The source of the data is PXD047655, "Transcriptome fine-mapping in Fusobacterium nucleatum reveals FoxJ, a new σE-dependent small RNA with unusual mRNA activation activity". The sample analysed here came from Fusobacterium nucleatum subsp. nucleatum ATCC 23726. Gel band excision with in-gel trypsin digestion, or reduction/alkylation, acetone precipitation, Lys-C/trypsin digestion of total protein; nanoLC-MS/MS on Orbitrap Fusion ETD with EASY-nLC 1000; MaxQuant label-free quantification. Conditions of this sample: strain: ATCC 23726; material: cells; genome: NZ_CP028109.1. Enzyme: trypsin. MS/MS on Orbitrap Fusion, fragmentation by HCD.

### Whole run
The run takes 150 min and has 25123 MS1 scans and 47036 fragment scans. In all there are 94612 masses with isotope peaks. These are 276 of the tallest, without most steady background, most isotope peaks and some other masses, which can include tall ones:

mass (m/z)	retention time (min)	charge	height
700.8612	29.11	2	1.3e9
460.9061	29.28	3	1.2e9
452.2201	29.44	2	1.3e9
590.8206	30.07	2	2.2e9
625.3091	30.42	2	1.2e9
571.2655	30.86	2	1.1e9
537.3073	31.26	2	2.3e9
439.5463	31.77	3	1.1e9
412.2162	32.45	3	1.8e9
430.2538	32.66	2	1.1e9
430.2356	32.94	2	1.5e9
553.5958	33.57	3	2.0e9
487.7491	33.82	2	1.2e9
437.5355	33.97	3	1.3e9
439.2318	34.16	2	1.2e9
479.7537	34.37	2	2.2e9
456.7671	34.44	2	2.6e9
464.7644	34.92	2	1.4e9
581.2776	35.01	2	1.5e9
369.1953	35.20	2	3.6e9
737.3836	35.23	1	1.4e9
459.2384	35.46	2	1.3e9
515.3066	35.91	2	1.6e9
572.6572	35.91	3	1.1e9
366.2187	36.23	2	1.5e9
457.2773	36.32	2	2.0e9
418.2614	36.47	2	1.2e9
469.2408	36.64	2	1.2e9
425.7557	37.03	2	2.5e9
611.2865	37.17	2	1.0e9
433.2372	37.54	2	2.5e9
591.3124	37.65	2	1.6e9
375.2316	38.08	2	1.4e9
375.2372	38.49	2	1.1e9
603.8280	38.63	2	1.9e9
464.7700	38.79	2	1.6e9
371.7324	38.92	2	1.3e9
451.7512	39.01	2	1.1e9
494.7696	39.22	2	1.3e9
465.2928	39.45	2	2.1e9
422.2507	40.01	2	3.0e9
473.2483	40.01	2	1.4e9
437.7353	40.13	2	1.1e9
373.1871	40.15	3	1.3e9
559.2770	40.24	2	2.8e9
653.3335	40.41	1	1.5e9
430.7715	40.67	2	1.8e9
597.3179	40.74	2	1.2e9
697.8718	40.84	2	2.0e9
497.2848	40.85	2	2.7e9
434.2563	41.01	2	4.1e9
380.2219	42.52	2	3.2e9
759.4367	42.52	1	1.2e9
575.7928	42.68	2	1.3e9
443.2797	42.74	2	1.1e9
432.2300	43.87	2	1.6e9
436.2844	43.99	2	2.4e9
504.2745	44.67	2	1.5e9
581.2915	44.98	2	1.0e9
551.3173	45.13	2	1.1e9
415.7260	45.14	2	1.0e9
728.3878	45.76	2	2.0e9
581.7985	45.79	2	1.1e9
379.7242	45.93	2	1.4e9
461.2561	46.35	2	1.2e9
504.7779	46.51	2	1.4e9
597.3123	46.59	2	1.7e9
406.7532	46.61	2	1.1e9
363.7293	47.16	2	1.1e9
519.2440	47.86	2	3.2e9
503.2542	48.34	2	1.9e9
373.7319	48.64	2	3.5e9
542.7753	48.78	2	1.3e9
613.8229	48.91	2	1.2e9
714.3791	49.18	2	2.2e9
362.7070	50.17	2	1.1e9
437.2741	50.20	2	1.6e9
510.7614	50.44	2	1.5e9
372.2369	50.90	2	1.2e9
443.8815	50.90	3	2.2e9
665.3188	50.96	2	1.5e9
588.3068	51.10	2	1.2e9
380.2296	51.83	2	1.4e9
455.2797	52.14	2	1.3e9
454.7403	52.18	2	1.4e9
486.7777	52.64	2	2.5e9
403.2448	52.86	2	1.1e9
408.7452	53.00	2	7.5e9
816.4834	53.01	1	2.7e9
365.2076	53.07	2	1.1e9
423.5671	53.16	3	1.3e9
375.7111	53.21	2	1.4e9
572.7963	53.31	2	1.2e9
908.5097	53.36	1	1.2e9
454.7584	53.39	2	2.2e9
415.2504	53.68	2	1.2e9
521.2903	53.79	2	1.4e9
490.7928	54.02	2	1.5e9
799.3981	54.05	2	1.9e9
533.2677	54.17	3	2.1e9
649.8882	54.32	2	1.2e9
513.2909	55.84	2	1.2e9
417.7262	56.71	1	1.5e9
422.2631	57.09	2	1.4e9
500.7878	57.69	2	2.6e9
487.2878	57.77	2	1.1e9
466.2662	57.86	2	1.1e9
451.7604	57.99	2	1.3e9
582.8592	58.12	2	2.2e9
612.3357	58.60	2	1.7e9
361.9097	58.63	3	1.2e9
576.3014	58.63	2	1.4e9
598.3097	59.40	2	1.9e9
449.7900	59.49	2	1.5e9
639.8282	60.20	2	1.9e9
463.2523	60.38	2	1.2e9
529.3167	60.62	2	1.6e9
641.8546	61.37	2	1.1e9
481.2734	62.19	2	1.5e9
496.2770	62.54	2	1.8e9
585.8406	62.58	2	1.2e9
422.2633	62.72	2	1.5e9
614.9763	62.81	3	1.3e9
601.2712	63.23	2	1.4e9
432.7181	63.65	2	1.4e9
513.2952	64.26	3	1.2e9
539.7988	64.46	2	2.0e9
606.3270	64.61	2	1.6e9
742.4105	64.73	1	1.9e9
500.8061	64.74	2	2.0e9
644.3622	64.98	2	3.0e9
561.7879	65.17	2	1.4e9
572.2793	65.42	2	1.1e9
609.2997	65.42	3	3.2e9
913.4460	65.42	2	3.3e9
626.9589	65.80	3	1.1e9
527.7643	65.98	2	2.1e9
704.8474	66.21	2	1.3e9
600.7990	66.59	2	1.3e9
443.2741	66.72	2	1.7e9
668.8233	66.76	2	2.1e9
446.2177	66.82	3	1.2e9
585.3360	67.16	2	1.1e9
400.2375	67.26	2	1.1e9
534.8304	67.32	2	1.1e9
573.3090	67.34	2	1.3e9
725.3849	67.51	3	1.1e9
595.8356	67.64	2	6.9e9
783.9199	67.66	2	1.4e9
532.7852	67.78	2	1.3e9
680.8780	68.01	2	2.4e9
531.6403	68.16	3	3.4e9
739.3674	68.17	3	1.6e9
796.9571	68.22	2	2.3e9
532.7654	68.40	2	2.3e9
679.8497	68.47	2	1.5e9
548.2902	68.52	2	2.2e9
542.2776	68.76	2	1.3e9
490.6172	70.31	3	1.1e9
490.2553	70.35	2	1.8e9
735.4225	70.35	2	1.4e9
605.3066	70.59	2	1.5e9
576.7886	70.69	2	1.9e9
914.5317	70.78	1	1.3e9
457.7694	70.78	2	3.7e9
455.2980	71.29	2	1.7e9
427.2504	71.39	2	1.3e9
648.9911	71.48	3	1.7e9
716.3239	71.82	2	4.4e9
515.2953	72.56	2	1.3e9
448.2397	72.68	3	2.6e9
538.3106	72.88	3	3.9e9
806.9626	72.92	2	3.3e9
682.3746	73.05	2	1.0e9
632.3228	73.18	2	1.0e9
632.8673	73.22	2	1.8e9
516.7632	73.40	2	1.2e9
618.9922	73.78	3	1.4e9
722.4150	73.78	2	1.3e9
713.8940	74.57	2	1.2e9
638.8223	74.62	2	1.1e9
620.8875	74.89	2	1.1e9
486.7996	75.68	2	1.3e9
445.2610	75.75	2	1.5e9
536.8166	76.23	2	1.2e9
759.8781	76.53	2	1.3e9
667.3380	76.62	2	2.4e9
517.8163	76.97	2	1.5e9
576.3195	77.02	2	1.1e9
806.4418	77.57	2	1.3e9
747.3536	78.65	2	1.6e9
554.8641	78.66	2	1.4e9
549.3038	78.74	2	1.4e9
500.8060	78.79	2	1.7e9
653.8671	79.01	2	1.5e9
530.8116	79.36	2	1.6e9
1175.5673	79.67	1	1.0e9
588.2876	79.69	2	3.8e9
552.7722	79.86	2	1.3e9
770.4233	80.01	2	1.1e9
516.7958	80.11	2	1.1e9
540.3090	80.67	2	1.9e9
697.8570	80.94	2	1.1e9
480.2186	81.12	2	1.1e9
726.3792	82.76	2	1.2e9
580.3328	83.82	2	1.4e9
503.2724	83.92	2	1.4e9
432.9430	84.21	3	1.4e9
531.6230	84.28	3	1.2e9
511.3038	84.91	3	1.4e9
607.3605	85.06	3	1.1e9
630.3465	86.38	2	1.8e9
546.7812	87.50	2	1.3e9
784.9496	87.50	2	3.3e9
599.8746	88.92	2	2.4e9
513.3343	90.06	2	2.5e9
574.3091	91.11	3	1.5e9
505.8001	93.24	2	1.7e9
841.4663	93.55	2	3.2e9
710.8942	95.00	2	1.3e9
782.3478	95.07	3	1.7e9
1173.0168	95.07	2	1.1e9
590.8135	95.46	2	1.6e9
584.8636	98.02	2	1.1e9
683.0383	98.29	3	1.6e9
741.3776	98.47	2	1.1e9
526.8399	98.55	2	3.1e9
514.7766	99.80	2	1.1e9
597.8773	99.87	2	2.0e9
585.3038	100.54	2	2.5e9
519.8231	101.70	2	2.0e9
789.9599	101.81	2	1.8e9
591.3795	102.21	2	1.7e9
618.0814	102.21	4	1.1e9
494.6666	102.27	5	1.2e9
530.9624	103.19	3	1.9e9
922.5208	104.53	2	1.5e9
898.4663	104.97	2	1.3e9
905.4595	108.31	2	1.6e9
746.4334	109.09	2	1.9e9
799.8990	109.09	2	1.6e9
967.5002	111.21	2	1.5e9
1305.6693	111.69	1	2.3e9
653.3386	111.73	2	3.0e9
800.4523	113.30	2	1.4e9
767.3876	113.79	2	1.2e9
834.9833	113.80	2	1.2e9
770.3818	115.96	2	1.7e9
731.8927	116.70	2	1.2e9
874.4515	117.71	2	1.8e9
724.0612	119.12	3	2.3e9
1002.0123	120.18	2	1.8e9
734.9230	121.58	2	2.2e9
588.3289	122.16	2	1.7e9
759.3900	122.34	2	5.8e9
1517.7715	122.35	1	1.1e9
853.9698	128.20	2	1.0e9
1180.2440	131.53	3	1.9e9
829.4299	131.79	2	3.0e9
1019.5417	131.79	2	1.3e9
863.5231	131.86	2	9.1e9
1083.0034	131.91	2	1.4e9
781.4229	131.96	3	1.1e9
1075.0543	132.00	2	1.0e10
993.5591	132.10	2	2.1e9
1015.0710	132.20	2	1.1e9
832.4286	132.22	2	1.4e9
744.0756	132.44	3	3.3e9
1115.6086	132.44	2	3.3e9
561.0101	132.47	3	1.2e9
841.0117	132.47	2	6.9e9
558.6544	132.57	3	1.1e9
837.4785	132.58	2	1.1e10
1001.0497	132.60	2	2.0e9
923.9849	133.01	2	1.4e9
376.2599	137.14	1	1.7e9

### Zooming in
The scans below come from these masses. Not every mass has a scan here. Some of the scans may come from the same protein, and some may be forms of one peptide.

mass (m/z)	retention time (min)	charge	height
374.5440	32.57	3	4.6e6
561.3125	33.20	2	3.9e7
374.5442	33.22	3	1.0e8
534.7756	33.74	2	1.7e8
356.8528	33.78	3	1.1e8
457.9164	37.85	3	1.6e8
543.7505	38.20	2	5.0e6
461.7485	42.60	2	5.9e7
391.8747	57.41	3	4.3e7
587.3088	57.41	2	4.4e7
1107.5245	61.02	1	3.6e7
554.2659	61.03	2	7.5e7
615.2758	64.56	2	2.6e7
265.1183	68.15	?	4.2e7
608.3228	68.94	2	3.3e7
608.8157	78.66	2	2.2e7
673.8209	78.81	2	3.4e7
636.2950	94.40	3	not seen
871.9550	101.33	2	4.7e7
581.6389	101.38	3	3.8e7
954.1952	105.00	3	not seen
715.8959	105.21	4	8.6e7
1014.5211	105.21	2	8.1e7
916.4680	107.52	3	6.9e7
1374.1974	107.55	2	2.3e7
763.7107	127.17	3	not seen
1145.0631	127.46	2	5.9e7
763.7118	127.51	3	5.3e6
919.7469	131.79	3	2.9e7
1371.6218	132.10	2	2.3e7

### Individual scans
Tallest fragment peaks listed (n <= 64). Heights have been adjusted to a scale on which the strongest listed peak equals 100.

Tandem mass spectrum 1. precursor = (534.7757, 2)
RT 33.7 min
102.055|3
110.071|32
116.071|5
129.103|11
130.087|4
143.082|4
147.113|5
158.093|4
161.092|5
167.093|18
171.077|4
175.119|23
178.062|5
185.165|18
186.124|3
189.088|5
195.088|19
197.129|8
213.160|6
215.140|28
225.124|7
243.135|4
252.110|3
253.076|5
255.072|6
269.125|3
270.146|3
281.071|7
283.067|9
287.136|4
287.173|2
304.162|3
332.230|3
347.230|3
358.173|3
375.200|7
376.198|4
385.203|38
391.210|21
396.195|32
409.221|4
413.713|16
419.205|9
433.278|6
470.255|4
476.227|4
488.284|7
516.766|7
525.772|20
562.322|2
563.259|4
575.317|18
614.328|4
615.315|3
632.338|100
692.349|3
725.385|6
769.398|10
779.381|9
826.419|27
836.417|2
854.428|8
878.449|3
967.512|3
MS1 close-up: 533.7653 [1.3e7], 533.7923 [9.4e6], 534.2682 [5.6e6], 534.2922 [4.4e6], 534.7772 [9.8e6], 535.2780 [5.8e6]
Sequences that fit:
1. ELGHGSLAER (very strong)
Source protein: Polyribonucleotide nucleotidyltransferase (pnp, Q8RIA1)
Peak identities:
| m/z | ion |
|---|---|
| 632.338 | y6 |
| 385.203 | y7^2+ |
| 110.071 | imm(H) |
| 215.140 | a2 |
| 826.419 | y8 |
| 175.119 | y1 |
| 525.772 | precursor-18^2+ |
| 195.088 | GH internal |
| 167.093 | GH-28 internal |
| 575.317 | y5 |
| 413.713 | y8^2+ |
| 769.398 | y7 |
| 419.205 | b4-18 |
| 225.124 | b2-18 |
| 375.200 | y3 |
| 488.284 | y4 |
| 470.255 | y9^2+ |
| 614.328 | y6-18 |
| 376.198 | y7-18^2+ |
| 563.259 | b6-18 |
| 243.135 | b2 |
| 158.093 | y1-17 |
| 287.136 | y2-17 |
| 476.227 | b5-18 |
| 358.173 | y3-17 |
| 252.110 | GHG internal |
| 102.055 | a1 |
| 615.315 | y6-17 |
| 304.162 | y2 |

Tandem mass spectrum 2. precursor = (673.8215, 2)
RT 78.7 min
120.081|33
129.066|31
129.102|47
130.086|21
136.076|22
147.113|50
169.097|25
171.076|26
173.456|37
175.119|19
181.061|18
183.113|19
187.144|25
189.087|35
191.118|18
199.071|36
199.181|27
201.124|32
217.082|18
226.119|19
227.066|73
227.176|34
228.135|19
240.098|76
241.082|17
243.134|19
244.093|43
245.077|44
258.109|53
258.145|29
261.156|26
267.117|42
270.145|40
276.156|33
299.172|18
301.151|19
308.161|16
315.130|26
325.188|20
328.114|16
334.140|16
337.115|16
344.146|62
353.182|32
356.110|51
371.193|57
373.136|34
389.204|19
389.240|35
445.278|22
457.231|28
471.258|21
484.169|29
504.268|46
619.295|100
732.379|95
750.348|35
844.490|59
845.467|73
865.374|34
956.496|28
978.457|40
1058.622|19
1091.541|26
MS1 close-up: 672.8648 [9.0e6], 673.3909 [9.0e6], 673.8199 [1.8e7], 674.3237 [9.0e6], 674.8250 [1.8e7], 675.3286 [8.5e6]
Sequences that fit:
1. EDEQLIDDLEK (very strong)
Source protein: Polyribonucleotide nucleotidyltransferase (pnp, Q8RIA1)
Peak identities:
| m/z | ion |
|---|---|
| 619.295 | y5 |
| 732.379 | y6 |
| 845.467 | y7 |
| 227.066 | b2-18 |
| 344.146 | IDD internal |
| 371.193 | EQL internal |
| 356.110 | b3-18 |
| 147.113 | y1 |
| 129.102 | y1-18 |
| 504.268 | y4 |
| 245.077 | b2 |
| 389.240 | y3 |
| 373.136 | DEQ internal |
| 276.156 | y2 |
| 353.182 | EQL-18 internal |
| 258.145 | y2-18 |
| 484.169 | b4-18 |
| 457.231 | LIDD internal |
| 956.496 | y8-17 |
| 130.086 | y1-17 |
| 217.082 | a2 |
Apparently also in the isolation window: STVTIGLTQALNK, 2+, precursor 673.39. Ions: b2 189.087, y2 261.156, b4 389.204, y4 445.278, y8 844.490, y10 1058.622

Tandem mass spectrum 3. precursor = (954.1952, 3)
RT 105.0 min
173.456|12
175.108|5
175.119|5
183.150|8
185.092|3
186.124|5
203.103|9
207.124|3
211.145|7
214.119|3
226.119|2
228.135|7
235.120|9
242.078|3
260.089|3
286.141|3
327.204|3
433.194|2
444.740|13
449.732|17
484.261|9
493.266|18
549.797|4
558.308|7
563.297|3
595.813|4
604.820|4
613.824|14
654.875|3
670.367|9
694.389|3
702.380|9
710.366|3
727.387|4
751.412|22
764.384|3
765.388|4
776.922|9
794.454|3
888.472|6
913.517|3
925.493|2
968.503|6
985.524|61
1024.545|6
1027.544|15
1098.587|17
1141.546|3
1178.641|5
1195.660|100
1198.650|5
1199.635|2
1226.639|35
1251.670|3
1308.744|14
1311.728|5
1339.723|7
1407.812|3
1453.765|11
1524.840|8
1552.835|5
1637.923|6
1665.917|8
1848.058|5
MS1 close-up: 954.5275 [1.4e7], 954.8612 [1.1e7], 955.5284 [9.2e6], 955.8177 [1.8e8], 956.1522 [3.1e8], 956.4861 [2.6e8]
Sequences that fit:
1. TTTEIRPLDAQINVLPIPHGSALFTR (very strong)
Source protein: Polyribonucleotide nucleotidyltransferase (pnp, Q8RIA1)
Peak identities:
| m/z | ion |
|---|---|
| 1195.660 | y11 |
| 985.524 | y9 |
| 1226.639 | b11 |
| 751.412 | y7 |
| 493.266 | y9^2+ |
| 1098.587 | b10 |
| 1027.544 | b9 |
| 1308.744 | y12 |
| 613.824 | b11^2+ |
| 444.740 | y8^2+ |
| 1453.765 | b13 |
| 702.380 | b6 |
| 670.367 | b12^2+ |
| 484.261 | y9-18^2+ |
| 235.120 | PH internal |
| 203.103 | b2 |
| 776.922 | b14^2+ |
| 1524.840 | a14 |
| 183.150 | PL-28 internal |
| 1665.917 | b15 |
| 1339.723 | b12 |
| 228.135 | IN internal |
| 211.145 | PL internal |
| 888.472 | y8 |
| 1637.923 | a15 |
| 968.503 | y9-17 |
| 186.124 | NV-28 internal |
| 175.108 | a2 |
| 1178.641 | y11-17 |
| 175.119 | y1 |
| 1552.835 | b14 |
| 1311.728 | a12 |
| 1198.650 | a11 |
| 727.387 | b13^2+ |
| 549.797 | b10^2+ |
| 604.820 | b11-18^2+ |
| 563.297 | PHGSAL internal |
| 1407.812 | y13 |
| 286.141 | b3-18 |
| 327.204 | INV internal |
| 207.124 | PH-28 internal |
| 214.119 | NV internal |
| 654.875 | y12^2+ |
| 694.389 | y6 |
| 185.092 | b2-18 |
| 433.194 | b4 |

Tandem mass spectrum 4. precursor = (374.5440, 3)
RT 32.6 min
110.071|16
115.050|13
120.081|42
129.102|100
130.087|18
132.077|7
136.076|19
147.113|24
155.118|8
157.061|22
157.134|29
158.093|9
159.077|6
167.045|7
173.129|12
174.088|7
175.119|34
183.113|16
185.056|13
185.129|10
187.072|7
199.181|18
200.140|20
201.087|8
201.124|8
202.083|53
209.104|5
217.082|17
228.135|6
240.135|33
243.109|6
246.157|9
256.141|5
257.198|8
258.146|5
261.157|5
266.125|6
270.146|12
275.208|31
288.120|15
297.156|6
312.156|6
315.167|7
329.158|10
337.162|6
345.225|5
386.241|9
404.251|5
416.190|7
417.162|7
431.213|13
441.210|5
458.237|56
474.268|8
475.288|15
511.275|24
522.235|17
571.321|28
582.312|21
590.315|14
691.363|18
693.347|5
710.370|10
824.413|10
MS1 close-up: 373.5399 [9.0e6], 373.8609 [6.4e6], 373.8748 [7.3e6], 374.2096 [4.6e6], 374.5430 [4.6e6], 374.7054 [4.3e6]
Sequences that fit:
1. IALNQAHQAR (very strong)
Source protein: Polyribonucleotide nucleotidyltransferase (pnp, Q8RIA1)
Peak identities:
| m/z | ion |
|---|---|
| 175.119 | y1 |
| 157.134 | a2 |
| 511.275 | y4 |
| 582.312 | y5 |
| 110.071 | imm(H) |
| 185.129 | b2 |
| 824.413 | y7 |
| 710.370 | y6 |
| 246.157 | y2 |
| 158.093 | y1-17 |
| 693.347 | y6-17 |
| 256.141 | y4^2+ |

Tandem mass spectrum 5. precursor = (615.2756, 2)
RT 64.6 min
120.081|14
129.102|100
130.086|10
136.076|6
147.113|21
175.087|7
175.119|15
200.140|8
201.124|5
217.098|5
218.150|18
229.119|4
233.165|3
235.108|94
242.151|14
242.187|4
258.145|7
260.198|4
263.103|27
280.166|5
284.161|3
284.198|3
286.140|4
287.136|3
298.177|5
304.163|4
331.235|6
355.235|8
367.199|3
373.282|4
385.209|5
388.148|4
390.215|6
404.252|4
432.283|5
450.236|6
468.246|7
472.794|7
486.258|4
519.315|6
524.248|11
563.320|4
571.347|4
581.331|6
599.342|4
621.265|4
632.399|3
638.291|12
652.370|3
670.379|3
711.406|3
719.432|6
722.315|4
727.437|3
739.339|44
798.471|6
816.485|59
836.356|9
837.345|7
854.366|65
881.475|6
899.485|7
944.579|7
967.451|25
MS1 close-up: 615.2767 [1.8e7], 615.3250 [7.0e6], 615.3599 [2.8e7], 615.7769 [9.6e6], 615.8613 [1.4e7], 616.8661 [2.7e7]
Sequences that fit:
1. DFIDTNGYER (very strong)
Source protein: Polyribonucleotide nucleotidyltransferase (pnp, Q8RIA1)
Peak identities:
| m/z | ion |
|---|---|
| 235.108 | a2 |
| 854.366 | y7 |
| 739.339 | y6 |
| 263.103 | b2 |
| 967.451 | y8 |
| 175.119 | y1 |
| 120.081 | imm(F) |
| 638.291 | y5 |
| 524.248 | y4 |
| 836.356 | y7-18 |
| 837.345 | y7-17 |
| 136.076 | imm(Y) |
| 201.124 | ID-28 internal |
| 388.148 | DTNG internal |
| 621.265 | y5-17 |
| 229.119 | ID internal |
| 722.315 | y6-17 |
| 304.163 | y2 |
| 287.136 | y2-17 |
Apparently also in the isolation window: DGIKPSLSTLAK, 2+, precursor 615.36. Ions: y1 147.113, y2 218.150, b3 286.140, y3 331.235, y4 432.283, y5 519.315, y6 632.399, b7 711.406, y7 719.432, y8 816.485, b9 899.485, y9 944.579

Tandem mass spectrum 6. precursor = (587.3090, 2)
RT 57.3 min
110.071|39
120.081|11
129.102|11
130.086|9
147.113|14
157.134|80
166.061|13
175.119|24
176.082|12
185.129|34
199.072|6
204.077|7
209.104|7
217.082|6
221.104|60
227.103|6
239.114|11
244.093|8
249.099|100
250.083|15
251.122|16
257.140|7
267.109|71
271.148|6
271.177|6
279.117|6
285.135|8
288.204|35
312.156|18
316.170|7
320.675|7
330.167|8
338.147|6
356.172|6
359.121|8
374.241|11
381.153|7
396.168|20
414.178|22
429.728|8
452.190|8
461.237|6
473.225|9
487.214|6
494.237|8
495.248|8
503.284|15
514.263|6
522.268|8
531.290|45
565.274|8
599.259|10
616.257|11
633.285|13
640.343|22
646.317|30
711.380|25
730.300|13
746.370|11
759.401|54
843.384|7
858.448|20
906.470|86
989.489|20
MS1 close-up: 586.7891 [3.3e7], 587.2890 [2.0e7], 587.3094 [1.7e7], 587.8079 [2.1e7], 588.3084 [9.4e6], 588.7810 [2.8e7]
Sequences that fit:
1. AIMFAHENIK (very strong)
Source protein: Polyribonucleotide nucleotidyltransferase (pnp, Q8RIA1)
Peak identities:
| m/z | ion |
|---|---|
| 157.134 | a2 |
| 110.071 | imm(H) |
| 185.129 | b2 |
| 711.380 | y6 |
| 640.343 | y5 |
| 989.489 | y8 |
| 858.448 | y7 |
| 503.284 | y4 |
| 147.113 | y1 |
| 120.081 | imm(F) |
| 374.241 | y3 |
| 129.102 | y1-18 |
| 130.086 | y1-17 |
| 452.190 | AHEN internal |
| 494.237 | HENI internal |
| 495.248 | y8^2+ |
| 429.728 | y7^2+ |
| 381.153 | HEN internal |
| 320.675 | y5^2+ |
| 316.170 | b3 |
| 487.214 | MFAH internal |
| 338.147 | AHE internal |
| 356.172 | FAH internal |
Apparently also in the isolation window: EHFLDNELR, 2+, precursor 586.79. Ions: y1 175.119, b2 267.109, y2 288.204, b3 414.178, y4 531.290, y5 646.317, y6 759.401, y7 906.470

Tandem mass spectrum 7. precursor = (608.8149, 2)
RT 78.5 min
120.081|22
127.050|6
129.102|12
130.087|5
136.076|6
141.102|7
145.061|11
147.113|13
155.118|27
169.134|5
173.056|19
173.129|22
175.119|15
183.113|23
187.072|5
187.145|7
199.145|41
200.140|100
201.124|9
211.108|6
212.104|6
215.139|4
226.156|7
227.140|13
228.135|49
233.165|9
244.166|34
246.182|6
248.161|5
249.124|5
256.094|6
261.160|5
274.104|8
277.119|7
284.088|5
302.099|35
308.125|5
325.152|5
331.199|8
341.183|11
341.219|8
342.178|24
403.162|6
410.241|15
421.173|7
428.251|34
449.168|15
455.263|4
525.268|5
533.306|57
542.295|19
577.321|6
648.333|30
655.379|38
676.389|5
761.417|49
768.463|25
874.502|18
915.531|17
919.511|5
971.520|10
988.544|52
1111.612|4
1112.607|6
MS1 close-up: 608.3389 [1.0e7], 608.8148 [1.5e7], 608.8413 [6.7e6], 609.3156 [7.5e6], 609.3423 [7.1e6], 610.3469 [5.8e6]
Sequences that fit:
1. N[+0.9840]GEFILNPSPK (very strong)
Source protein: Polyribonucleotide nucleotidyltransferase (pnp, Q8RIA1)
Peak identities:
| m/z | ion |
|---|---|
| 655.379 | y6 |
| 302.099 | b3 |
| 428.251 | y4 |
| 244.166 | y2 |
| 768.463 | y7 |
| 120.081 | imm(F) |
| 173.056 | b2 |
| 542.295 | y5 |
| 915.531 | y8 |
| 410.241 | y4-18 |
| 449.168 | b4 |
| 147.113 | y1 |
| 227.140 | y2-17 |
| 129.102 | y1-18 |
| 145.061 | a2 |
| 341.219 | ILN internal |
| 331.199 | y3 |
| 274.104 | a3 |
| 421.173 | a4 |
| 226.156 | y2-18 |
| 525.268 | y5-17 |
| 130.087 | y1-17 |
| 284.088 | b3-18 |

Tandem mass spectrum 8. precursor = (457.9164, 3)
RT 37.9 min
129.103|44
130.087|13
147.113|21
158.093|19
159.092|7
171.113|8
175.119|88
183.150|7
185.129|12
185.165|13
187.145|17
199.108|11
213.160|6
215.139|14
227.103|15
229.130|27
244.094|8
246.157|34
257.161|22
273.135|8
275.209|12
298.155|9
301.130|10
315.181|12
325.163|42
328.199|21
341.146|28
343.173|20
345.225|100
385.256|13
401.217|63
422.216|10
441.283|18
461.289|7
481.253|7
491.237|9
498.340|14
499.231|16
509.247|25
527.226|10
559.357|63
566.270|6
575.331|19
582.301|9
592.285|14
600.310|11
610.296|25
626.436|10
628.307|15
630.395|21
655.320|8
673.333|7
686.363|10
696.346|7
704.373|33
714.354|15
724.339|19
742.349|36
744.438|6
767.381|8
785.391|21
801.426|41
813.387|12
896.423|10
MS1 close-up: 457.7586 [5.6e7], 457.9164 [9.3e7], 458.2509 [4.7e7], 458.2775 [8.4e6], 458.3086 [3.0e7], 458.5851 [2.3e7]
Sequences that fit:
1. EGRPSTNATLVAR (very strong)
Source protein: Polyribonucleotide nucleotidyltransferase (pnp, Q8RIA1)
Peak identities:
| m/z | ion |
|---|---|
| 345.225 | y3 |
| 175.119 | y1 |
| 559.357 | y5 |
| 325.163 | b3-18 |
| 742.349 | b7 |
| 246.157 | y2 |
| 229.130 | y2-17 |
| 509.247 | b5-18 |
| 610.296 | b6-18 |
| 630.395 | y6 |
| 328.199 | y3-17 |
| 785.391 | a8 |
| 343.173 | b3 |
| 158.093 | y1-17 |
| 724.339 | b7-18 |
| 441.283 | y4-17 |
| 187.145 | TL-28 internal |
| 628.307 | b6 |
| 714.354 | a7 |
| 215.139 | TL internal |
| 185.165 | LV-28 internal |
| 315.181 | a3 |
| 813.387 | b8 |
| 600.310 | a6 |
| 422.216 | b4-18 |
| 896.423 | b9-18 |
| 171.113 | VA internal |
| 744.438 | y7 |
| 213.160 | LV internal |

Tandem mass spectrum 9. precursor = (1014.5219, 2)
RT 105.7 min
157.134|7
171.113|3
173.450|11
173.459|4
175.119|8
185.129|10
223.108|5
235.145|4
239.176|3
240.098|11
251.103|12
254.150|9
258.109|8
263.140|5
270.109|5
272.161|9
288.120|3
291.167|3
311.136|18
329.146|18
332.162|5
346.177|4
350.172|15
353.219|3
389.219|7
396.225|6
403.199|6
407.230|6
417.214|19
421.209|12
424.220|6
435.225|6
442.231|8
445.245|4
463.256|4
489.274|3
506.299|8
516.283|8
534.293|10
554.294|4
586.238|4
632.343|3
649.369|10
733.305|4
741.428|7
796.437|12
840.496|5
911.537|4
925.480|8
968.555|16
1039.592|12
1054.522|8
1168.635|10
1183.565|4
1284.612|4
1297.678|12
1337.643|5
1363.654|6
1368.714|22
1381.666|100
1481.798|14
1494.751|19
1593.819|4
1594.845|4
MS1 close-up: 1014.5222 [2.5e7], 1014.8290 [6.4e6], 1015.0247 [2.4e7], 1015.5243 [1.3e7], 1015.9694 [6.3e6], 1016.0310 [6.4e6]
Sequences that fit:
1. ALSYVIPTEEEFPYTIR (very strong)
Source protein: Polyribonucleotide nucleotidyltransferase (pnp, Q8RIA1)
Peak identities:
| m/z | ion |
|---|---|
| 1381.666 | y11 |
| 417.214 | b4-18 |
| 1494.751 | y12 |
| 350.172 | SYV internal |
| 796.437 | y6 |
| 251.103 | SY internal |
| 185.129 | b2 |
| 649.369 | y5 |
| 534.293 | b5 |
| 272.161 | b3 |
| 254.150 | b3-18 |
| 1054.522 | y8 |
| 925.480 | y7 |
| 506.299 | a5 |
| 175.119 | y1 |
| 516.283 | b5-18 |
| 157.134 | a2 |
| 435.225 | b4 |
| 1363.654 | y11-18 |
| 407.230 | a4 |
| 223.108 | SY-28 internal |
| 263.140 | YV internal |
| 332.162 | SYV-18 internal |
| 1593.819 | y13 |
| 1284.612 | y10 |
| 586.238 | PTEEE internal |
| 463.256 | LSYV internal |
| 1183.565 | y9 |
| 235.145 | YV-28 internal |
| 733.305 | PTEEEF internal |
| 632.343 | y5-17 |

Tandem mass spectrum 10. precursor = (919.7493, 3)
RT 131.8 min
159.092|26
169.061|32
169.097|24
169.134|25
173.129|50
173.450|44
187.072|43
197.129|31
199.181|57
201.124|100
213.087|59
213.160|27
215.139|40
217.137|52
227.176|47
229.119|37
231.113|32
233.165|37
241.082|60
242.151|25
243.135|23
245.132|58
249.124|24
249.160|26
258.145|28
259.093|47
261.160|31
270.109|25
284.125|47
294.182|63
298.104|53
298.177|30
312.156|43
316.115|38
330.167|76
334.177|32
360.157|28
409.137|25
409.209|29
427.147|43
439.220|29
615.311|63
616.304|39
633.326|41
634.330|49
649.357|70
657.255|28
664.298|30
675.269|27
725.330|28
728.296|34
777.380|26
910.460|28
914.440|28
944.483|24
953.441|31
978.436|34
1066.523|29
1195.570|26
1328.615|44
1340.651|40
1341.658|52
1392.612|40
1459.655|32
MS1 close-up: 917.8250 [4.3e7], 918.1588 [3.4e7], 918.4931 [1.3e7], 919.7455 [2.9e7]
Sequences that fit:
1. EGEEFTVLTDIMGLEDHLGDM[+15.9949]DFK (strong)
Source protein: Polyribonucleotide nucleotidyltransferase (pnp, Q8RIA1)
Peak identities:
| m/z | ion |
|---|---|
| 294.182 | y2 |
| 298.104 | b3-18 |
| 1328.615 | y12-64 |
| 187.072 | b2 |
| 427.147 | b4-18 |
| 1392.612 | y12 |
| 316.115 | b3 |
| 978.436 | y8 |
| 728.296 | y6 |
| 169.061 | b2-18 |
| 1459.655 | y13-64 |
| 664.298 | y6-64 |
| 409.209 | y3 |
| 914.440 | y8-64 |
| 675.269 | b6-18 |
| 777.380 | y7-64 |
| 270.109 | y4-17^2+ |

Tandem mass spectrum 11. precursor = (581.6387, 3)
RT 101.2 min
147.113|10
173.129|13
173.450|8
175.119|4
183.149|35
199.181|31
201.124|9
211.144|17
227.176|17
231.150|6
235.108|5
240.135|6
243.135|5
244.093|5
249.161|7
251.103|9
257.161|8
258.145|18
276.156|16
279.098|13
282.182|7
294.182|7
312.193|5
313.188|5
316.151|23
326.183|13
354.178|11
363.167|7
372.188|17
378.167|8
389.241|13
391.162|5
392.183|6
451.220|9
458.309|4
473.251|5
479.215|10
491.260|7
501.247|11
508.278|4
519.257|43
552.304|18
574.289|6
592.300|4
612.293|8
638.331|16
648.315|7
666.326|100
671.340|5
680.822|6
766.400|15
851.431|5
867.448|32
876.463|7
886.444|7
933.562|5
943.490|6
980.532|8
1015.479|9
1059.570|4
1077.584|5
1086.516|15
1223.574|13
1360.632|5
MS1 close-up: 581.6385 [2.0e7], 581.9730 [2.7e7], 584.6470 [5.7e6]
Sequences that fit:
1. KGADFFPLTVDYIEK (very strong)
Source protein: Polyribonucleotide nucleotidyltransferase (pnp, Q8RIA1)
Peak identities:
| m/z | ion |
|---|---|
| 666.326 | b6 |
| 519.257 | b5 |
| 183.149 | PL-28 internal |
| 867.448 | y7 |
| 316.151 | TVD internal |
| 258.145 | y2-18 |
| 552.304 | y4 |
| 372.188 | b4 |
| 211.144 | PL internal |
| 638.331 | a6 |
| 276.156 | y2 |
| 766.400 | y6 |
| 173.129 | TV-28 internal |
| 389.241 | y3 |
| 279.098 | DY internal |
| 501.247 | b5-18 |
| 354.178 | b4-18 |
| 147.113 | y1 |
| 479.215 | TVDY internal |
| 251.103 | DY-28 internal |
| 201.124 | TV internal |
| 257.161 | b3 |
| 980.532 | y8 |
| 378.167 | VDY internal |
| 491.260 | a5 |
| 876.463 | b8 |
| 648.315 | b6-18 |
| 294.182 | PLT-18 internal |
| 240.135 | b3-17 |
| 392.183 | DYI internal |
| 391.162 | GADF internal |
| 1077.584 | y9 |
| 243.135 | IE internal |
| 244.093 | GAD internal |
| 312.193 | PLT internal |

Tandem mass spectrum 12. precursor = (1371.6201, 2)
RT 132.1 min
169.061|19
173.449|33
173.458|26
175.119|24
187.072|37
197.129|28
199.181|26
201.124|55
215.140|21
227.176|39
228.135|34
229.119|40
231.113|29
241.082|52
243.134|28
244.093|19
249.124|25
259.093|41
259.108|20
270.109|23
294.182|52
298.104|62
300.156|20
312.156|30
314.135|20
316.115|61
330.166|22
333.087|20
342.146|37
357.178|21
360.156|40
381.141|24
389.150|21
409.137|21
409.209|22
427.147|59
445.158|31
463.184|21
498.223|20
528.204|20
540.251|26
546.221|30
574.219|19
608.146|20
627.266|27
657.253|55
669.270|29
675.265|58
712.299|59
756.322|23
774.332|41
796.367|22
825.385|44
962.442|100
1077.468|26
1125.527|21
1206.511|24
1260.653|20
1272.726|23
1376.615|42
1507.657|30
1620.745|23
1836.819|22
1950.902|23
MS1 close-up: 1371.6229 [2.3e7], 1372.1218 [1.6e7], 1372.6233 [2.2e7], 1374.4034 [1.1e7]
Sequences that fit:
1. EGEEFTVLTDIMGLEDHLGDMDFK with an M+1 precursor (very strong)
Source protein: Polyribonucleotide nucleotidyltransferase (pnp, Q8RIA1)
Peak identities:
| m/z | ion |
|---|---|
| 962.442 | y8 |
| 298.104 | b3-18 |
| 316.115 | b3 |
| 712.299 | y6 |
| 427.147 | b4-18 |
| 675.265 | b6-18 |
| 201.124 | TV internal |
| 294.182 | y2 |
| 241.082 | EE-18 internal |
| 825.385 | y7 |
| 1376.615 | y12 |
| 259.093 | EE internal |
| 774.332 | b7-18 |
| 229.119 | DI internal |
| 360.156 | DIM internal |
| 187.072 | b2 |
| 445.158 | b4 |
| 1507.657 | y13 |
| 312.156 | LTD-18 internal |
| 231.113 | FT-18 internal |
| 243.134 | LE internal |
| 197.129 | LT-18 internal |
| 540.251 | y4 |
| 1077.468 | y9 |
| 249.124 | FT internal |
| 1206.511 | y10 |
| 1620.745 | y14 |
| 1836.819 | y16 |
| 330.166 | LTD internal |
| 409.209 | y3 |
| 463.184 | GEEF internal |
| 215.140 | LT internal |
| 300.156 | GLE internal |
| 169.061 | b2-18 |
| 574.219 | b5-18 |

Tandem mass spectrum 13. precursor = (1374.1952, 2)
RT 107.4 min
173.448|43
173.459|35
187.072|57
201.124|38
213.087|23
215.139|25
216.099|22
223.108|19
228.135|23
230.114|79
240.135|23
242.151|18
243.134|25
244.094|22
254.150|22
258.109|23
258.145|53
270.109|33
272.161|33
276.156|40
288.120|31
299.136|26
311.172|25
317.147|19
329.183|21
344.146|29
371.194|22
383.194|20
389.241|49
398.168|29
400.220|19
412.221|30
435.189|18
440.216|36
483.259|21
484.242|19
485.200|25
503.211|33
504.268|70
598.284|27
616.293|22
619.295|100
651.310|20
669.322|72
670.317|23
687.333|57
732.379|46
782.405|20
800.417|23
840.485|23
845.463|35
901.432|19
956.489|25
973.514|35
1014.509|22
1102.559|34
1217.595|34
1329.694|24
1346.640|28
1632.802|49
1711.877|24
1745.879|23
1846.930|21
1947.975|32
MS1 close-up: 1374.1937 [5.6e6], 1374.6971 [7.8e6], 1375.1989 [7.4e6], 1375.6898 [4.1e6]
Against scan 2, this peptide measures about 1400.75 Da heavier. Shared peaks include scan 2's y2, y3, y4, y5, y6 and y7.
Sequences that fit:
1. GETQSLAITTLGTKEDEQLIDDLEK (very strong)
Source protein: Polyribonucleotide nucleotidyltransferase (pnp, Q8RIA1)
Peak identities:
| m/z | ion |
|---|---|
| 619.295 | y5 |
| 230.114 | TQ internal |
| 669.322 | b7-18 |
| 504.268 | y4 |
| 187.072 | b2 |
| 687.333 | b7 |
| 258.145 | y2-18 |
| 389.241 | y3 |
| 1632.802 | y14 |
| 732.379 | y6 |
| 276.156 | y2 |
| 201.124 | SL internal |
| 845.463 | y7 |
| 973.514 | y8 |
| 1102.559 | y9 |
| 1217.595 | y10 |
| 503.211 | b5 |
| 270.109 | b3-18 |
| 272.161 | SLA internal |
| 1947.975 | y17 |
| 288.120 | b3 |
| 398.168 | b4-18 |
| 344.146 | IDD internal |
| 1346.640 | y11 |
| 598.284 | b6-18 |
| 299.136 | TQS-18 internal |
| 215.139 | IT internal |
| 956.489 | y8-17 |
| 311.172 | QSL-18 internal |
| 485.200 | b5-18 |
| 243.134 | LE internal |
| 800.417 | b8 |
| 258.109 | EQ internal |
| 1745.879 | y15 |
| 254.150 | SLA-18 internal |
| 616.293 | b6 |
| 216.099 | QS internal |
| 371.194 | EQL internal |
| 1846.930 | y16 |
| 329.183 | QSL internal |
| 782.405 | b8-18 |
| 317.147 | TQS internal |
| 400.220 | QSLA internal |
| 242.151 | QL internal |

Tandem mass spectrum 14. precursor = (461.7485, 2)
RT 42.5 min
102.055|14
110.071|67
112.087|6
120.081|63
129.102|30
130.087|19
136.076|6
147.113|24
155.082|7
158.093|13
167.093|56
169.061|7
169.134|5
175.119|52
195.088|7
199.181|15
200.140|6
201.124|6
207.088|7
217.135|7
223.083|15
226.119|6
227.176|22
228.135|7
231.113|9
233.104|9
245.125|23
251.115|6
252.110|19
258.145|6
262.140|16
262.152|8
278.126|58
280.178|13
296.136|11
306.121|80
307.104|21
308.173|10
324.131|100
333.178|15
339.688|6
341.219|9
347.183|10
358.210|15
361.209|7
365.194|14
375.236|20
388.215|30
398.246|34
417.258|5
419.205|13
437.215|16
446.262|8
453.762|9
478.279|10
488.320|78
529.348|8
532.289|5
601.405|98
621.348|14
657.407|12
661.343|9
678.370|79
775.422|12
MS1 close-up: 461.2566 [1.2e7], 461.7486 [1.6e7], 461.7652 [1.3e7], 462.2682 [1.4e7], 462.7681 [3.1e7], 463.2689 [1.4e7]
Sequences that fit:
1. FPGGFNKR (very strong)
Source protein: Polyribonucleotide nucleotidyltransferase (pnp, Q8RIA1)
Peak identities:
| m/z | ion |
|---|---|
| 678.370 | y6 |
| 120.081 | imm(F) |
| 175.119 | y1 |
| 388.215 | y7^2+ |
| 621.348 | y5 |
| 158.093 | y1-17 |
| 775.422 | y7 |
| 661.343 | y6-17 |
| 217.135 | a2 |
| 339.688 | y6^2+ |
| 112.087 | imm(R-17) |
| 417.258 | y3 |
Apparently also in the isolation window: HNLLIGEK, 2+, precursor 462.27. Ions: y1 147.113, b2 252.110, y3 333.178, b3 365.194, y4 446.262, b4 478.279

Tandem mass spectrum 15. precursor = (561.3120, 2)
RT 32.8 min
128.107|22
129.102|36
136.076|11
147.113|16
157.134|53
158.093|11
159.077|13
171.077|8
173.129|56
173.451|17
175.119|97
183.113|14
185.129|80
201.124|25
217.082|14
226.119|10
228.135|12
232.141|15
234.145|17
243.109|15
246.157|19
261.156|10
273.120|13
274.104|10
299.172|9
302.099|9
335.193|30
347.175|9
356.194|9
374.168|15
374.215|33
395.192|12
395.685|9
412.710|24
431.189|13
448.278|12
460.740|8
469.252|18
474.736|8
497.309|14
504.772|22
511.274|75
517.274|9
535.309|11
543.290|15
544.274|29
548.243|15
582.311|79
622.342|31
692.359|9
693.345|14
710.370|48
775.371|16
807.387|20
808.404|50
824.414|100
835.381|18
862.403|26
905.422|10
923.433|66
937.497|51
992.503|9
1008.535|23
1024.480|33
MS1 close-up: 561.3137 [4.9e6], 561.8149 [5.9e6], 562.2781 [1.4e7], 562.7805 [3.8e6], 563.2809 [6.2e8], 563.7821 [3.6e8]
Same neutral mass as scan 4, in a different charge state and at about the same time. The peaks in common include that scan's b2, y1, y2, y4, y5, y6 and y7.
Sequences that fit:
1. IALNQAHQAR (very strong)
Source protein: Polyribonucleotide nucleotidyltransferase (pnp, Q8RIA1)
Peak identities:
| m/z | ion |
|---|---|
| 824.414 | y7 |
| 175.119 | y1 |
| 185.129 | b2 |
| 582.311 | y5 |
| 511.274 | y4 |
| 157.134 | a2 |
| 937.497 | y8 |
| 710.370 | y6 |
| 374.215 | y3 |
| 412.710 | y7^2+ |
| 1008.535 | y9 |
| 504.772 | y9^2+ |
| 807.387 | y7-17 |
| 246.157 | y2 |
| 469.252 | y8^2+ |
| 243.109 | NQ internal |
| 693.345 | y6-17 |
| 228.135 | LN internal |
| 158.093 | y1-17 |
| 347.175 | y6-17^2+ |
| 356.194 | LNQ internal |
| 299.172 | ALN internal |
| 460.740 | y8-17^2+ |

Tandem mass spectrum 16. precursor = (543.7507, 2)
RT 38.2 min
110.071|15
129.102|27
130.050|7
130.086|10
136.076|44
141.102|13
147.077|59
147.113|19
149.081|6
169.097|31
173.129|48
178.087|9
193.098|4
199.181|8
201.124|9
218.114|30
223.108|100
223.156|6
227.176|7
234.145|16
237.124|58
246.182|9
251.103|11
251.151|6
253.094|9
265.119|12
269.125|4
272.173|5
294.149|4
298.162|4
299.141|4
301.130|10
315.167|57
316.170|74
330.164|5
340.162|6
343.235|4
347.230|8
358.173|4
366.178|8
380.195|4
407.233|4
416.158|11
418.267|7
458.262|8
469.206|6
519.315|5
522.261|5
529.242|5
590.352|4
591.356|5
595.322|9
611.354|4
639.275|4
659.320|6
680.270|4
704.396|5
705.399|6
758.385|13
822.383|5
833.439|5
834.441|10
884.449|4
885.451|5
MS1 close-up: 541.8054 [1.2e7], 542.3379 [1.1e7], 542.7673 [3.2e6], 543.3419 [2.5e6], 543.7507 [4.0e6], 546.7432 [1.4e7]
Sequences that fit:
1. TYYHDLM[+15.9949]K (very strong)
Source protein: Polyribonucleotide nucleotidyltransferase (pnp, Q8RIA1)
Peak identities:
| m/z | ion |
|---|---|
| 237.124 | a2 |
| 136.076 | imm(Y) |
| 129.102 | y1-18 |
| 147.113 | y1 |
| 110.071 | imm(H) |
| 758.385 | y6-64 |
| 265.119 | b2 |
| 416.158 | YHD internal |
| 130.086 | y1-17 |
| 595.322 | y5-64 |
| 366.178 | HDL internal |
| 458.262 | y4-64 |
| 659.320 | y5 |
| 822.383 | y6 |
| 522.261 | y4 |
| 330.164 | y5^2+ |
| 529.242 | YHDL internal |
| 298.162 | y5-64^2+ |
| 680.270 | b5 |
| 343.235 | y3-64 |
| 294.149 | y2 |
| 407.233 | y3 |

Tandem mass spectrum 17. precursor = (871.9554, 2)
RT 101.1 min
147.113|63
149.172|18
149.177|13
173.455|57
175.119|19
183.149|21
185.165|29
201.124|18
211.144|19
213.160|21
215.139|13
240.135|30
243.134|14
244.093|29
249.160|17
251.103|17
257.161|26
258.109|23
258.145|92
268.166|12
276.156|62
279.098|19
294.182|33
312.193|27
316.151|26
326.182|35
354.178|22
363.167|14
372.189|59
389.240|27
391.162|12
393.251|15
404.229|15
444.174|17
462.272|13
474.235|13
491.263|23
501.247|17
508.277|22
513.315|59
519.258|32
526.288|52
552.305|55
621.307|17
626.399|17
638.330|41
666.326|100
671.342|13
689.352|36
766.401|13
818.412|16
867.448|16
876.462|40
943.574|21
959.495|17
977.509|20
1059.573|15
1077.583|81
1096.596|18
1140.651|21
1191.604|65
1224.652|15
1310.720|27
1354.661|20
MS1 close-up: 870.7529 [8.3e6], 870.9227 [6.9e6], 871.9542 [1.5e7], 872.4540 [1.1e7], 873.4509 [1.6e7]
The same neutral mass as scan 11, in a different charge state and at about the same time. The peaks in common include that scan's b8, y1, y2, y3, y4, y6, y7 and y9.
Sequences that fit:
1. KGADFFPLTVDYIEK (very strong)
Source protein: Polyribonucleotide nucleotidyltransferase (pnp, Q8RIA1)
Peak identities:
| m/z | ion |
|---|---|
| 666.326 | b6 |
| 258.145 | y2-18 |
| 1077.583 | y9 |
| 1191.604 | b11 |
| 147.113 | y1 |
| 276.156 | y2 |
| 372.189 | b4 |
| 552.305 | y4 |
| 526.288 | PLTVD internal |
| 638.330 | a6 |
| 876.462 | b8 |
| 689.352 | PLTVDY internal |
| 294.182 | PLT-18 internal |
| 519.258 | b5 |
| 240.135 | b3-17 |
| 244.093 | GAD internal |
| 389.240 | y3 |
| 312.193 | PLT internal |
| 316.151 | TVD internal |
| 257.161 | b3 |
| 491.263 | a5 |
| 354.178 | b4-18 |
| 183.149 | PL-28 internal |
| 977.509 | b9 |
| 1354.661 | b12 |
| 211.144 | PL internal |
| 279.098 | DY internal |
| 201.124 | TV internal |
| 501.247 | b5-18 |
| 959.495 | b9-18 |
| 251.103 | DY-28 internal |
| 867.448 | y7 |
| 1059.573 | y9-18 |
| 1224.652 | y10 |
| 243.134 | IE internal |
| 766.401 | y6 |
| 215.139 | LT internal |
| 391.162 | GADF internal |

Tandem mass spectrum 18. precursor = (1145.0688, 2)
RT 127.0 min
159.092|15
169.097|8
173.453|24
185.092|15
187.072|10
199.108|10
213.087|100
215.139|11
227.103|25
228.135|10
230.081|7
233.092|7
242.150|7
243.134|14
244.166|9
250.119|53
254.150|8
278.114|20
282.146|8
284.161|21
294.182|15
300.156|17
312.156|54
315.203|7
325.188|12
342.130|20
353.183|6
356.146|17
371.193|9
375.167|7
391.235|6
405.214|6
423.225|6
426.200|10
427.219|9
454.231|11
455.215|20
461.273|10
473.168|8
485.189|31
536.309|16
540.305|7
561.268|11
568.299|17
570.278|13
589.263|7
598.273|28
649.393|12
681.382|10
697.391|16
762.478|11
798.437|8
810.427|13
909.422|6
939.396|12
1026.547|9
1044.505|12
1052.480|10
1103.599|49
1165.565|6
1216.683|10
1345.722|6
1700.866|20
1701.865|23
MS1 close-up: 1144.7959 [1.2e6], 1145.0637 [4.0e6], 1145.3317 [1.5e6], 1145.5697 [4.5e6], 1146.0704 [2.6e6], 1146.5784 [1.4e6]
Sequences that fit:
1. NYPDVPEEELPEDIILEFK (very strong)
Source protein: Polyribonucleotide nucleotidyltransferase (pnp, Q8RIA1)
Peak identities:
| m/z | ion |
|---|---|
| 312.156 | PDV internal |
| 250.119 | a2 |
| 1103.599 | y9 |
| 485.189 | PEEE internal |
| 598.273 | PEEEL internal |
| 1701.865 | y14 13C |
| 278.114 | b2 |
| 455.215 | VPEE internal |
| 1700.866 | y14 |
| 342.130 | PED internal |
| 568.299 | PEDII internal |
| 356.146 | PEE internal |
| 536.309 | y4 |
| 294.182 | y2 |
| 649.393 | y5 |
| 762.478 | y6 |
| 561.268 | a5 |
| 681.382 | PEDIIL internal |
| 1216.683 | y10 |
| 473.168 | b4-17 |
| 375.167 | b3 |
| 589.263 | b5 |
| 405.214 | y3-18 |
| 1345.722 | y11 |
| 423.225 | y3 |

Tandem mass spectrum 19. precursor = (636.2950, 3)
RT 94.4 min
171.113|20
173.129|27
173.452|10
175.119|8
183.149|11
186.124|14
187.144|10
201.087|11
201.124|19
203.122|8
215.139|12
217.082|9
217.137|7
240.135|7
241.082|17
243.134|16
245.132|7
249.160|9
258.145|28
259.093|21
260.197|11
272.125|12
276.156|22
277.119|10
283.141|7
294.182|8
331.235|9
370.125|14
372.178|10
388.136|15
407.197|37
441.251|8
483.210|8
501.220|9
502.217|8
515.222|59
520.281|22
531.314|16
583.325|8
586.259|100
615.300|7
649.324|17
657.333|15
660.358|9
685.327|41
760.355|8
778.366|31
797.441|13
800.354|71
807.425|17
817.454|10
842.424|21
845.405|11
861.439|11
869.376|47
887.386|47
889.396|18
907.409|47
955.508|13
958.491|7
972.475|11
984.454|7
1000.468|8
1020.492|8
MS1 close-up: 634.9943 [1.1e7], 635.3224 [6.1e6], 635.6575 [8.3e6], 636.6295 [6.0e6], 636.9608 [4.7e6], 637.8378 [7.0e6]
Sequences that fit:
1. NREDAVDSLEEELMEK (very strong)
Source protein: Polyribonucleotide nucleotidyltransferase (pnp, Q8RIA1)
Peak identities:
| m/z | ion |
|---|---|
| 586.259 | b5 |
| 800.354 | b7 |
| 515.222 | b4 |
| 869.376 | b8-18 |
| 887.386 | b8 |
| 907.409 | y7 |
| 685.327 | b6 |
| 407.197 | y3 |
| 778.366 | y6 |
| 258.145 | y2-18 |
| 173.129 | SL-28 internal |
| 276.156 | y2 |
| 520.281 | y4 |
| 259.093 | EE internal |
| 201.124 | SL internal |
| 889.396 | y7-18 |
| 241.082 | EE-18 internal |
| 649.324 | y5 |
| 243.134 | LE internal |
| 657.333 | a6 |
| 388.136 | EEE internal |
| 370.125 | EEE-18 internal |
| 215.139 | LE-28 internal |
| 972.475 | a9 |
| 372.178 | LEE internal |
| 501.220 | LEEE internal |
| 1000.468 | b9 |
| 1020.492 | y8 |
| 760.355 | y6-18 |
| 245.132 | LM internal |
| 217.137 | LM-28 internal |
Apparently also in the isolation window: VAADGKYDYIFEAEALK, 3+, precursor 634.99. Ions: b2 171.113, y2 260.197, y3 331.235, y5 531.314, y6 660.358, y7 807.425

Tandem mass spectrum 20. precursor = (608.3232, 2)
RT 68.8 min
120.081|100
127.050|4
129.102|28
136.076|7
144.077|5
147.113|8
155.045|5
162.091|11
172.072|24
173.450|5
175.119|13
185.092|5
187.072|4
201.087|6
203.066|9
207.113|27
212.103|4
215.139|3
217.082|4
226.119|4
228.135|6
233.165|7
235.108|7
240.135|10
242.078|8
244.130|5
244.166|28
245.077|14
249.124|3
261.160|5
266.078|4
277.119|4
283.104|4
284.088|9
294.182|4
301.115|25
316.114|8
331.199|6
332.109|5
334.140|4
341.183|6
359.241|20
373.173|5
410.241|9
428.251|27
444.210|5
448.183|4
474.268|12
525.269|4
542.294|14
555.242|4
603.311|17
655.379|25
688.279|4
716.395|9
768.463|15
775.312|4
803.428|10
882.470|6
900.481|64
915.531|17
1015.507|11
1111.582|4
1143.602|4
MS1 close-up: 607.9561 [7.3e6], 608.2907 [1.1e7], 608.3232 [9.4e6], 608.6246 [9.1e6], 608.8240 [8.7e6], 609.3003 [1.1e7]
Relative to scan 7, the neutral mass is about 0.98 Da lighter. The peaks in common include scan 7's y1, y2, y3, y4, y5, y6, y7 and y8. Moved by the same mass: that scan's b2 to 172.072, b3 to 301.115, b4 to 448.183.
Sequences that fit:
1. NGEFILNPSPK (very strong)
Source protein: Polyribonucleotide nucleotidyltransferase (pnp, Q8RIA1)
Peak identities:
| m/z | ion |
|---|---|
| 120.081 | imm(F) |
| 244.166 | y2 |
| 129.102 | y1-18 |
| 428.251 | y4 |
| 301.115 | b3 |
| 655.379 | y6 |
| 172.072 | b2 |
| 915.531 | y8 |
| 768.463 | y7 |
| 542.294 | y5 |
| 284.088 | b3-17 |
| 410.241 | y4-18 |
| 147.113 | y1 |
| 233.165 | FI-28 internal |
| 228.135 | LN internal |
| 331.199 | y3 |
| 144.077 | a2 |
| 185.092 | PS internal |
| 261.160 | FI internal |
| 155.045 | b2-17 |
| 525.269 | y5-17 |
| 212.103 | NP internal |
| 277.119 | EF internal |
| 187.072 | GE internal |
| 283.104 | b3-18 |
| 334.140 | GEF internal |
| 448.183 | b4 |
| 249.124 | EF-28 internal |
Apparently also in the isolation window: FSDEAEKDPSLEDLAR, 3+, precursor 607.96. Ions: y1 175.119, b2 235.108, y3 359.241, y4 474.268, y5 603.311, y6 716.395, y7 803.428, y8 900.481, y9 1015.507, y10 1143.602

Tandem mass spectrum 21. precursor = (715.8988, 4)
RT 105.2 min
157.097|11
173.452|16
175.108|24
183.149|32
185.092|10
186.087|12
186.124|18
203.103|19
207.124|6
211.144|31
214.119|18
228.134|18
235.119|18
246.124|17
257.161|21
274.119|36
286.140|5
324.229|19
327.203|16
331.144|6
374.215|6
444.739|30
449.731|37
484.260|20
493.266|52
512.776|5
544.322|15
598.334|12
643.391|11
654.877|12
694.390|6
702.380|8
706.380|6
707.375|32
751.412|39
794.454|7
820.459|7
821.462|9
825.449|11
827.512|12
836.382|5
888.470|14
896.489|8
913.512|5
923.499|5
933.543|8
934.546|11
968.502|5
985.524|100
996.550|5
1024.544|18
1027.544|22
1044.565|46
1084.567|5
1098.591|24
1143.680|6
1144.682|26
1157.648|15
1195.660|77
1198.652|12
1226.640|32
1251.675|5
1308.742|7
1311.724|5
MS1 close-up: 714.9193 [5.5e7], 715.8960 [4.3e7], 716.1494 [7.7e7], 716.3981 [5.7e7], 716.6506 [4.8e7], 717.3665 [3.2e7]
The same neutral mass as scan 3, at another charge and at about the same time. The peaks in common include that scan's y7, y8, y8^2+, y9, y9^2+, y11, y12 and y12^2+.
Sequences that fit:
1. TTTEIRPLDAQINVLPIPHGSALFTR (strong)
Source protein: Polyribonucleotide nucleotidyltransferase (pnp, Q8RIA1)
Peak identities:
| m/z | ion |
|---|---|
| 985.524 | y9 |
| 1195.660 | y11 |
| 493.266 | y9^2+ |
| 751.412 | y7 |
| 1226.640 | b11 |
| 183.149 | PL-28 internal |
| 211.144 | PL internal |
| 444.739 | y8^2+ |
| 175.108 | a2 |
| 1098.591 | b10 |
| 1027.544 | b9 |
| 484.260 | y9-18^2+ |
| 324.229 | LPI internal |
| 203.103 | b2 |
| 228.134 | IN internal |
| 235.119 | PH internal |
| 214.119 | NV internal |
| 186.124 | NV-28 internal |
| 327.203 | INV internal |
| 888.470 | y8 |
| 1198.652 | a11 |
| 598.334 | y11^2+ |
| 654.877 | y12^2+ |
| 185.092 | b2-18 |
| 702.380 | b6 |
| 1308.742 | y12 |
| 694.390 | y6 |
| 207.124 | PH-28 internal |
| 968.502 | y9-17 |
| 286.140 | b3-18 |
Apparently also in the isolation window: AGGVPLIIPFTTNK, 2+, precursor 714.42. Ions: b3 186.087, y6 707.375, y7 820.459, y8 933.543, y10 1143.680

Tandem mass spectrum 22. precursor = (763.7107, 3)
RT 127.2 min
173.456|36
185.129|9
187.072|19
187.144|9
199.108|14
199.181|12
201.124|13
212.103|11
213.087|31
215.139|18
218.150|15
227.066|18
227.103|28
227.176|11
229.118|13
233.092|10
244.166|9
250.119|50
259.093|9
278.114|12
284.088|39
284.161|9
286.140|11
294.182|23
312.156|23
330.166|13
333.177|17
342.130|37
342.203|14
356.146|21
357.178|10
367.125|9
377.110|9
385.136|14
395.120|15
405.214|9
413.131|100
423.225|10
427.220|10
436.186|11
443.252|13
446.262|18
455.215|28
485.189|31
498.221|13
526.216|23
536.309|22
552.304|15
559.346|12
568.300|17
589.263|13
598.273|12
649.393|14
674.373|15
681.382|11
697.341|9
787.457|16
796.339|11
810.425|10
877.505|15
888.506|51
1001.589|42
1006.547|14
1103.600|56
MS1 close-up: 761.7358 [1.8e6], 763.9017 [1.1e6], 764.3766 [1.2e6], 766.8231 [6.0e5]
Same neutral mass as scan 18, in a different charge state and at about the same time. Recurring here: scan 18's b2, b5, y2, y3, y4, y5 and y9.
Sequences that fit:
1. NYPDVPEEELPEDIILEFK (very strong)
Source protein: Polyribonucleotide nucleotidyltransferase (pnp, Q8RIA1)
Peak identities:
| m/z | ion |
|---|---|
| 1103.600 | y9 |
| 250.119 | a2 |
| 342.130 | PED internal |
| 485.189 | PEEE internal |
| 455.215 | VPEE internal |
| 312.156 | PDV internal |
| 294.182 | y2 |
| 536.309 | y4 |
| 356.146 | PEE internal |
| 568.300 | PEDII internal |
| 552.304 | y9^2+ |
| 877.505 | y7 |
| 1006.547 | y8 |
| 649.393 | y5 |
| 342.203 | DII internal |
| 589.263 | b5 |
| 598.273 | PEEEL internal |
| 278.114 | b2 |
| 681.382 | PEDIIL internal |
| 423.225 | y3 |
| 405.214 | y3-18 |

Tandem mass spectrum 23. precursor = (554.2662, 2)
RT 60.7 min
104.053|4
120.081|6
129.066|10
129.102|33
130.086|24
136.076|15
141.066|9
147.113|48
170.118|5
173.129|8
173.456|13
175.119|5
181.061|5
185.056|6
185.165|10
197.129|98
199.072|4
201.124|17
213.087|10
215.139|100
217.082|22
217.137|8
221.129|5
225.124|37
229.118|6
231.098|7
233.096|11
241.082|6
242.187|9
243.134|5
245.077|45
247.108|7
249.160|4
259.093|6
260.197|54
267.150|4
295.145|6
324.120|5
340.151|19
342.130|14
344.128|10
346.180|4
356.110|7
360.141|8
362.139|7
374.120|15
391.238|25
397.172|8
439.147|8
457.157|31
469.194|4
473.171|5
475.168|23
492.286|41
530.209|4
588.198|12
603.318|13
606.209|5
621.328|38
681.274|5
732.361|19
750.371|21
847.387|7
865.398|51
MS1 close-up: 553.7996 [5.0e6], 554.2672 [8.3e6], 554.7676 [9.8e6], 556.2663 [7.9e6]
Sequences that fit:
1. ELDEETMLK (very strong)
Source protein: Polyribonucleotide nucleotidyltransferase (pnp, Q8RIA1)
Peak identities:
| m/z | ion |
|---|---|
| 215.139 | a2 |
| 260.197 | y2 |
| 865.398 | y7 |
| 147.113 | y1 |
| 245.077 | DE internal |
| 492.286 | y4 |
| 621.328 | y5 |
| 225.124 | b2-18 |
| 129.102 | y1-18 |
| 391.238 | y3 |
| 130.086 | y1-17 |
| 475.168 | DEET internal |
| 217.082 | DE-28 internal |
| 750.371 | y6 |
| 732.361 | y6-18 |
| 340.151 | b3-18 |
| 201.124 | LD-28 internal |
| 374.120 | DEE internal |
| 342.130 | EET-18 internal |
| 603.318 | y5-18 |
| 233.096 | TM internal |
| 344.128 | ETM-18 internal |
| 213.087 | ET-18 internal |
| 242.187 | y2-18 |
| 360.141 | EET internal |
| 362.139 | ETM internal |
| 356.110 | DEE-18 internal |
| 231.098 | ET internal |
| 847.387 | y7-18 |
| 259.093 | EE internal |
| 241.082 | EE-18 internal |
| 229.118 | LD internal |
| 243.134 | b2 |
| 104.053 | imm(M) |
| 346.180 | TML internal |
| 469.194 | b4-18 |

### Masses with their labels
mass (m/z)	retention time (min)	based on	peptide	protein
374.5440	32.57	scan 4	IALNQAHQAR	pnp
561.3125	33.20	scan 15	IALNQAHQAR	pnp
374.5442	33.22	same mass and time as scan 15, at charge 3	IALNQAHQAR	pnp
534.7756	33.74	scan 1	ELGHGSLAER	pnp
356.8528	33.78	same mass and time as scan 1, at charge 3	ELGHGSLAER	pnp
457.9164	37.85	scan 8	EGRPSTNATLVAR	pnp
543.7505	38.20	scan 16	TYYHDLM[+15.9949]K	pnp
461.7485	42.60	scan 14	FPGGFNKR	pnp
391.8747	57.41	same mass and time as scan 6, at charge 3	AIMFAHENIK	pnp
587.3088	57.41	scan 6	AIMFAHENIK	pnp
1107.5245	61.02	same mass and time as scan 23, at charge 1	ELDEETMLK	pnp
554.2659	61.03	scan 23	ELDEETMLK	pnp
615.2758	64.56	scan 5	DFIDTNGYER	pnp
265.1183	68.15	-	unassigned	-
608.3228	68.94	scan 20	NGEFILNPSPK	pnp
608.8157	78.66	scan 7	N[+0.9840]GEFILNPSPK	pnp
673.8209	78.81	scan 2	EDEQLIDDLEK	pnp
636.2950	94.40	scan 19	NREDAVDSLEEELMEK	pnp
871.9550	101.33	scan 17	KGADFFPLTVDYIEK	pnp
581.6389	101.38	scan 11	KGADFFPLTVDYIEK	pnp
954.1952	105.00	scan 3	TTTEIRPLDAQINVLPIPHGSALFTR	pnp
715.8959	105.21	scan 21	TTTEIRPLDAQINVLPIPHGSALFTR	pnp
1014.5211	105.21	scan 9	ALSYVIPTEEEFPYTIR	pnp
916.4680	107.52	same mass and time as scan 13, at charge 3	GETQSLAITTLGTKEDEQLIDDLEK	pnp
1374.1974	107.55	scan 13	GETQSLAITTLGTKEDEQLIDDLEK	pnp
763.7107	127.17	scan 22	NYPDVPEEELPEDIILEFK	pnp
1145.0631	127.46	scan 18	NYPDVPEEELPEDIILEFK	pnp
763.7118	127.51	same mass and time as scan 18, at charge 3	NYPDVPEEELPEDIILEFK	pnp
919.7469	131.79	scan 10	EGEEFTVLTDIMGLEDHLGDM[+15.9949]DFK	pnp
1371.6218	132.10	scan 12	EGEEFTVLTDIMGLEDHLGDMDFK with an M+1 precursor	pnp

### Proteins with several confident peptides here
- Scans 1, 2, 3, 4, 5, 6, 7, 8, 9, 10, 11, 12, 13, 14, 15, 16, 17, 18, 19, 20, 21, 22 and 23: 17 peptides of Polyribonucleotide nucleotidyltransferase (pnp, Q8RIA1). These scans cover residues 56-70, 77-97, 162-172, 199-217, 248-257, 269-284, 289-315, 333-383, 413-439, 484-507 and 534-543 of its 703 residues.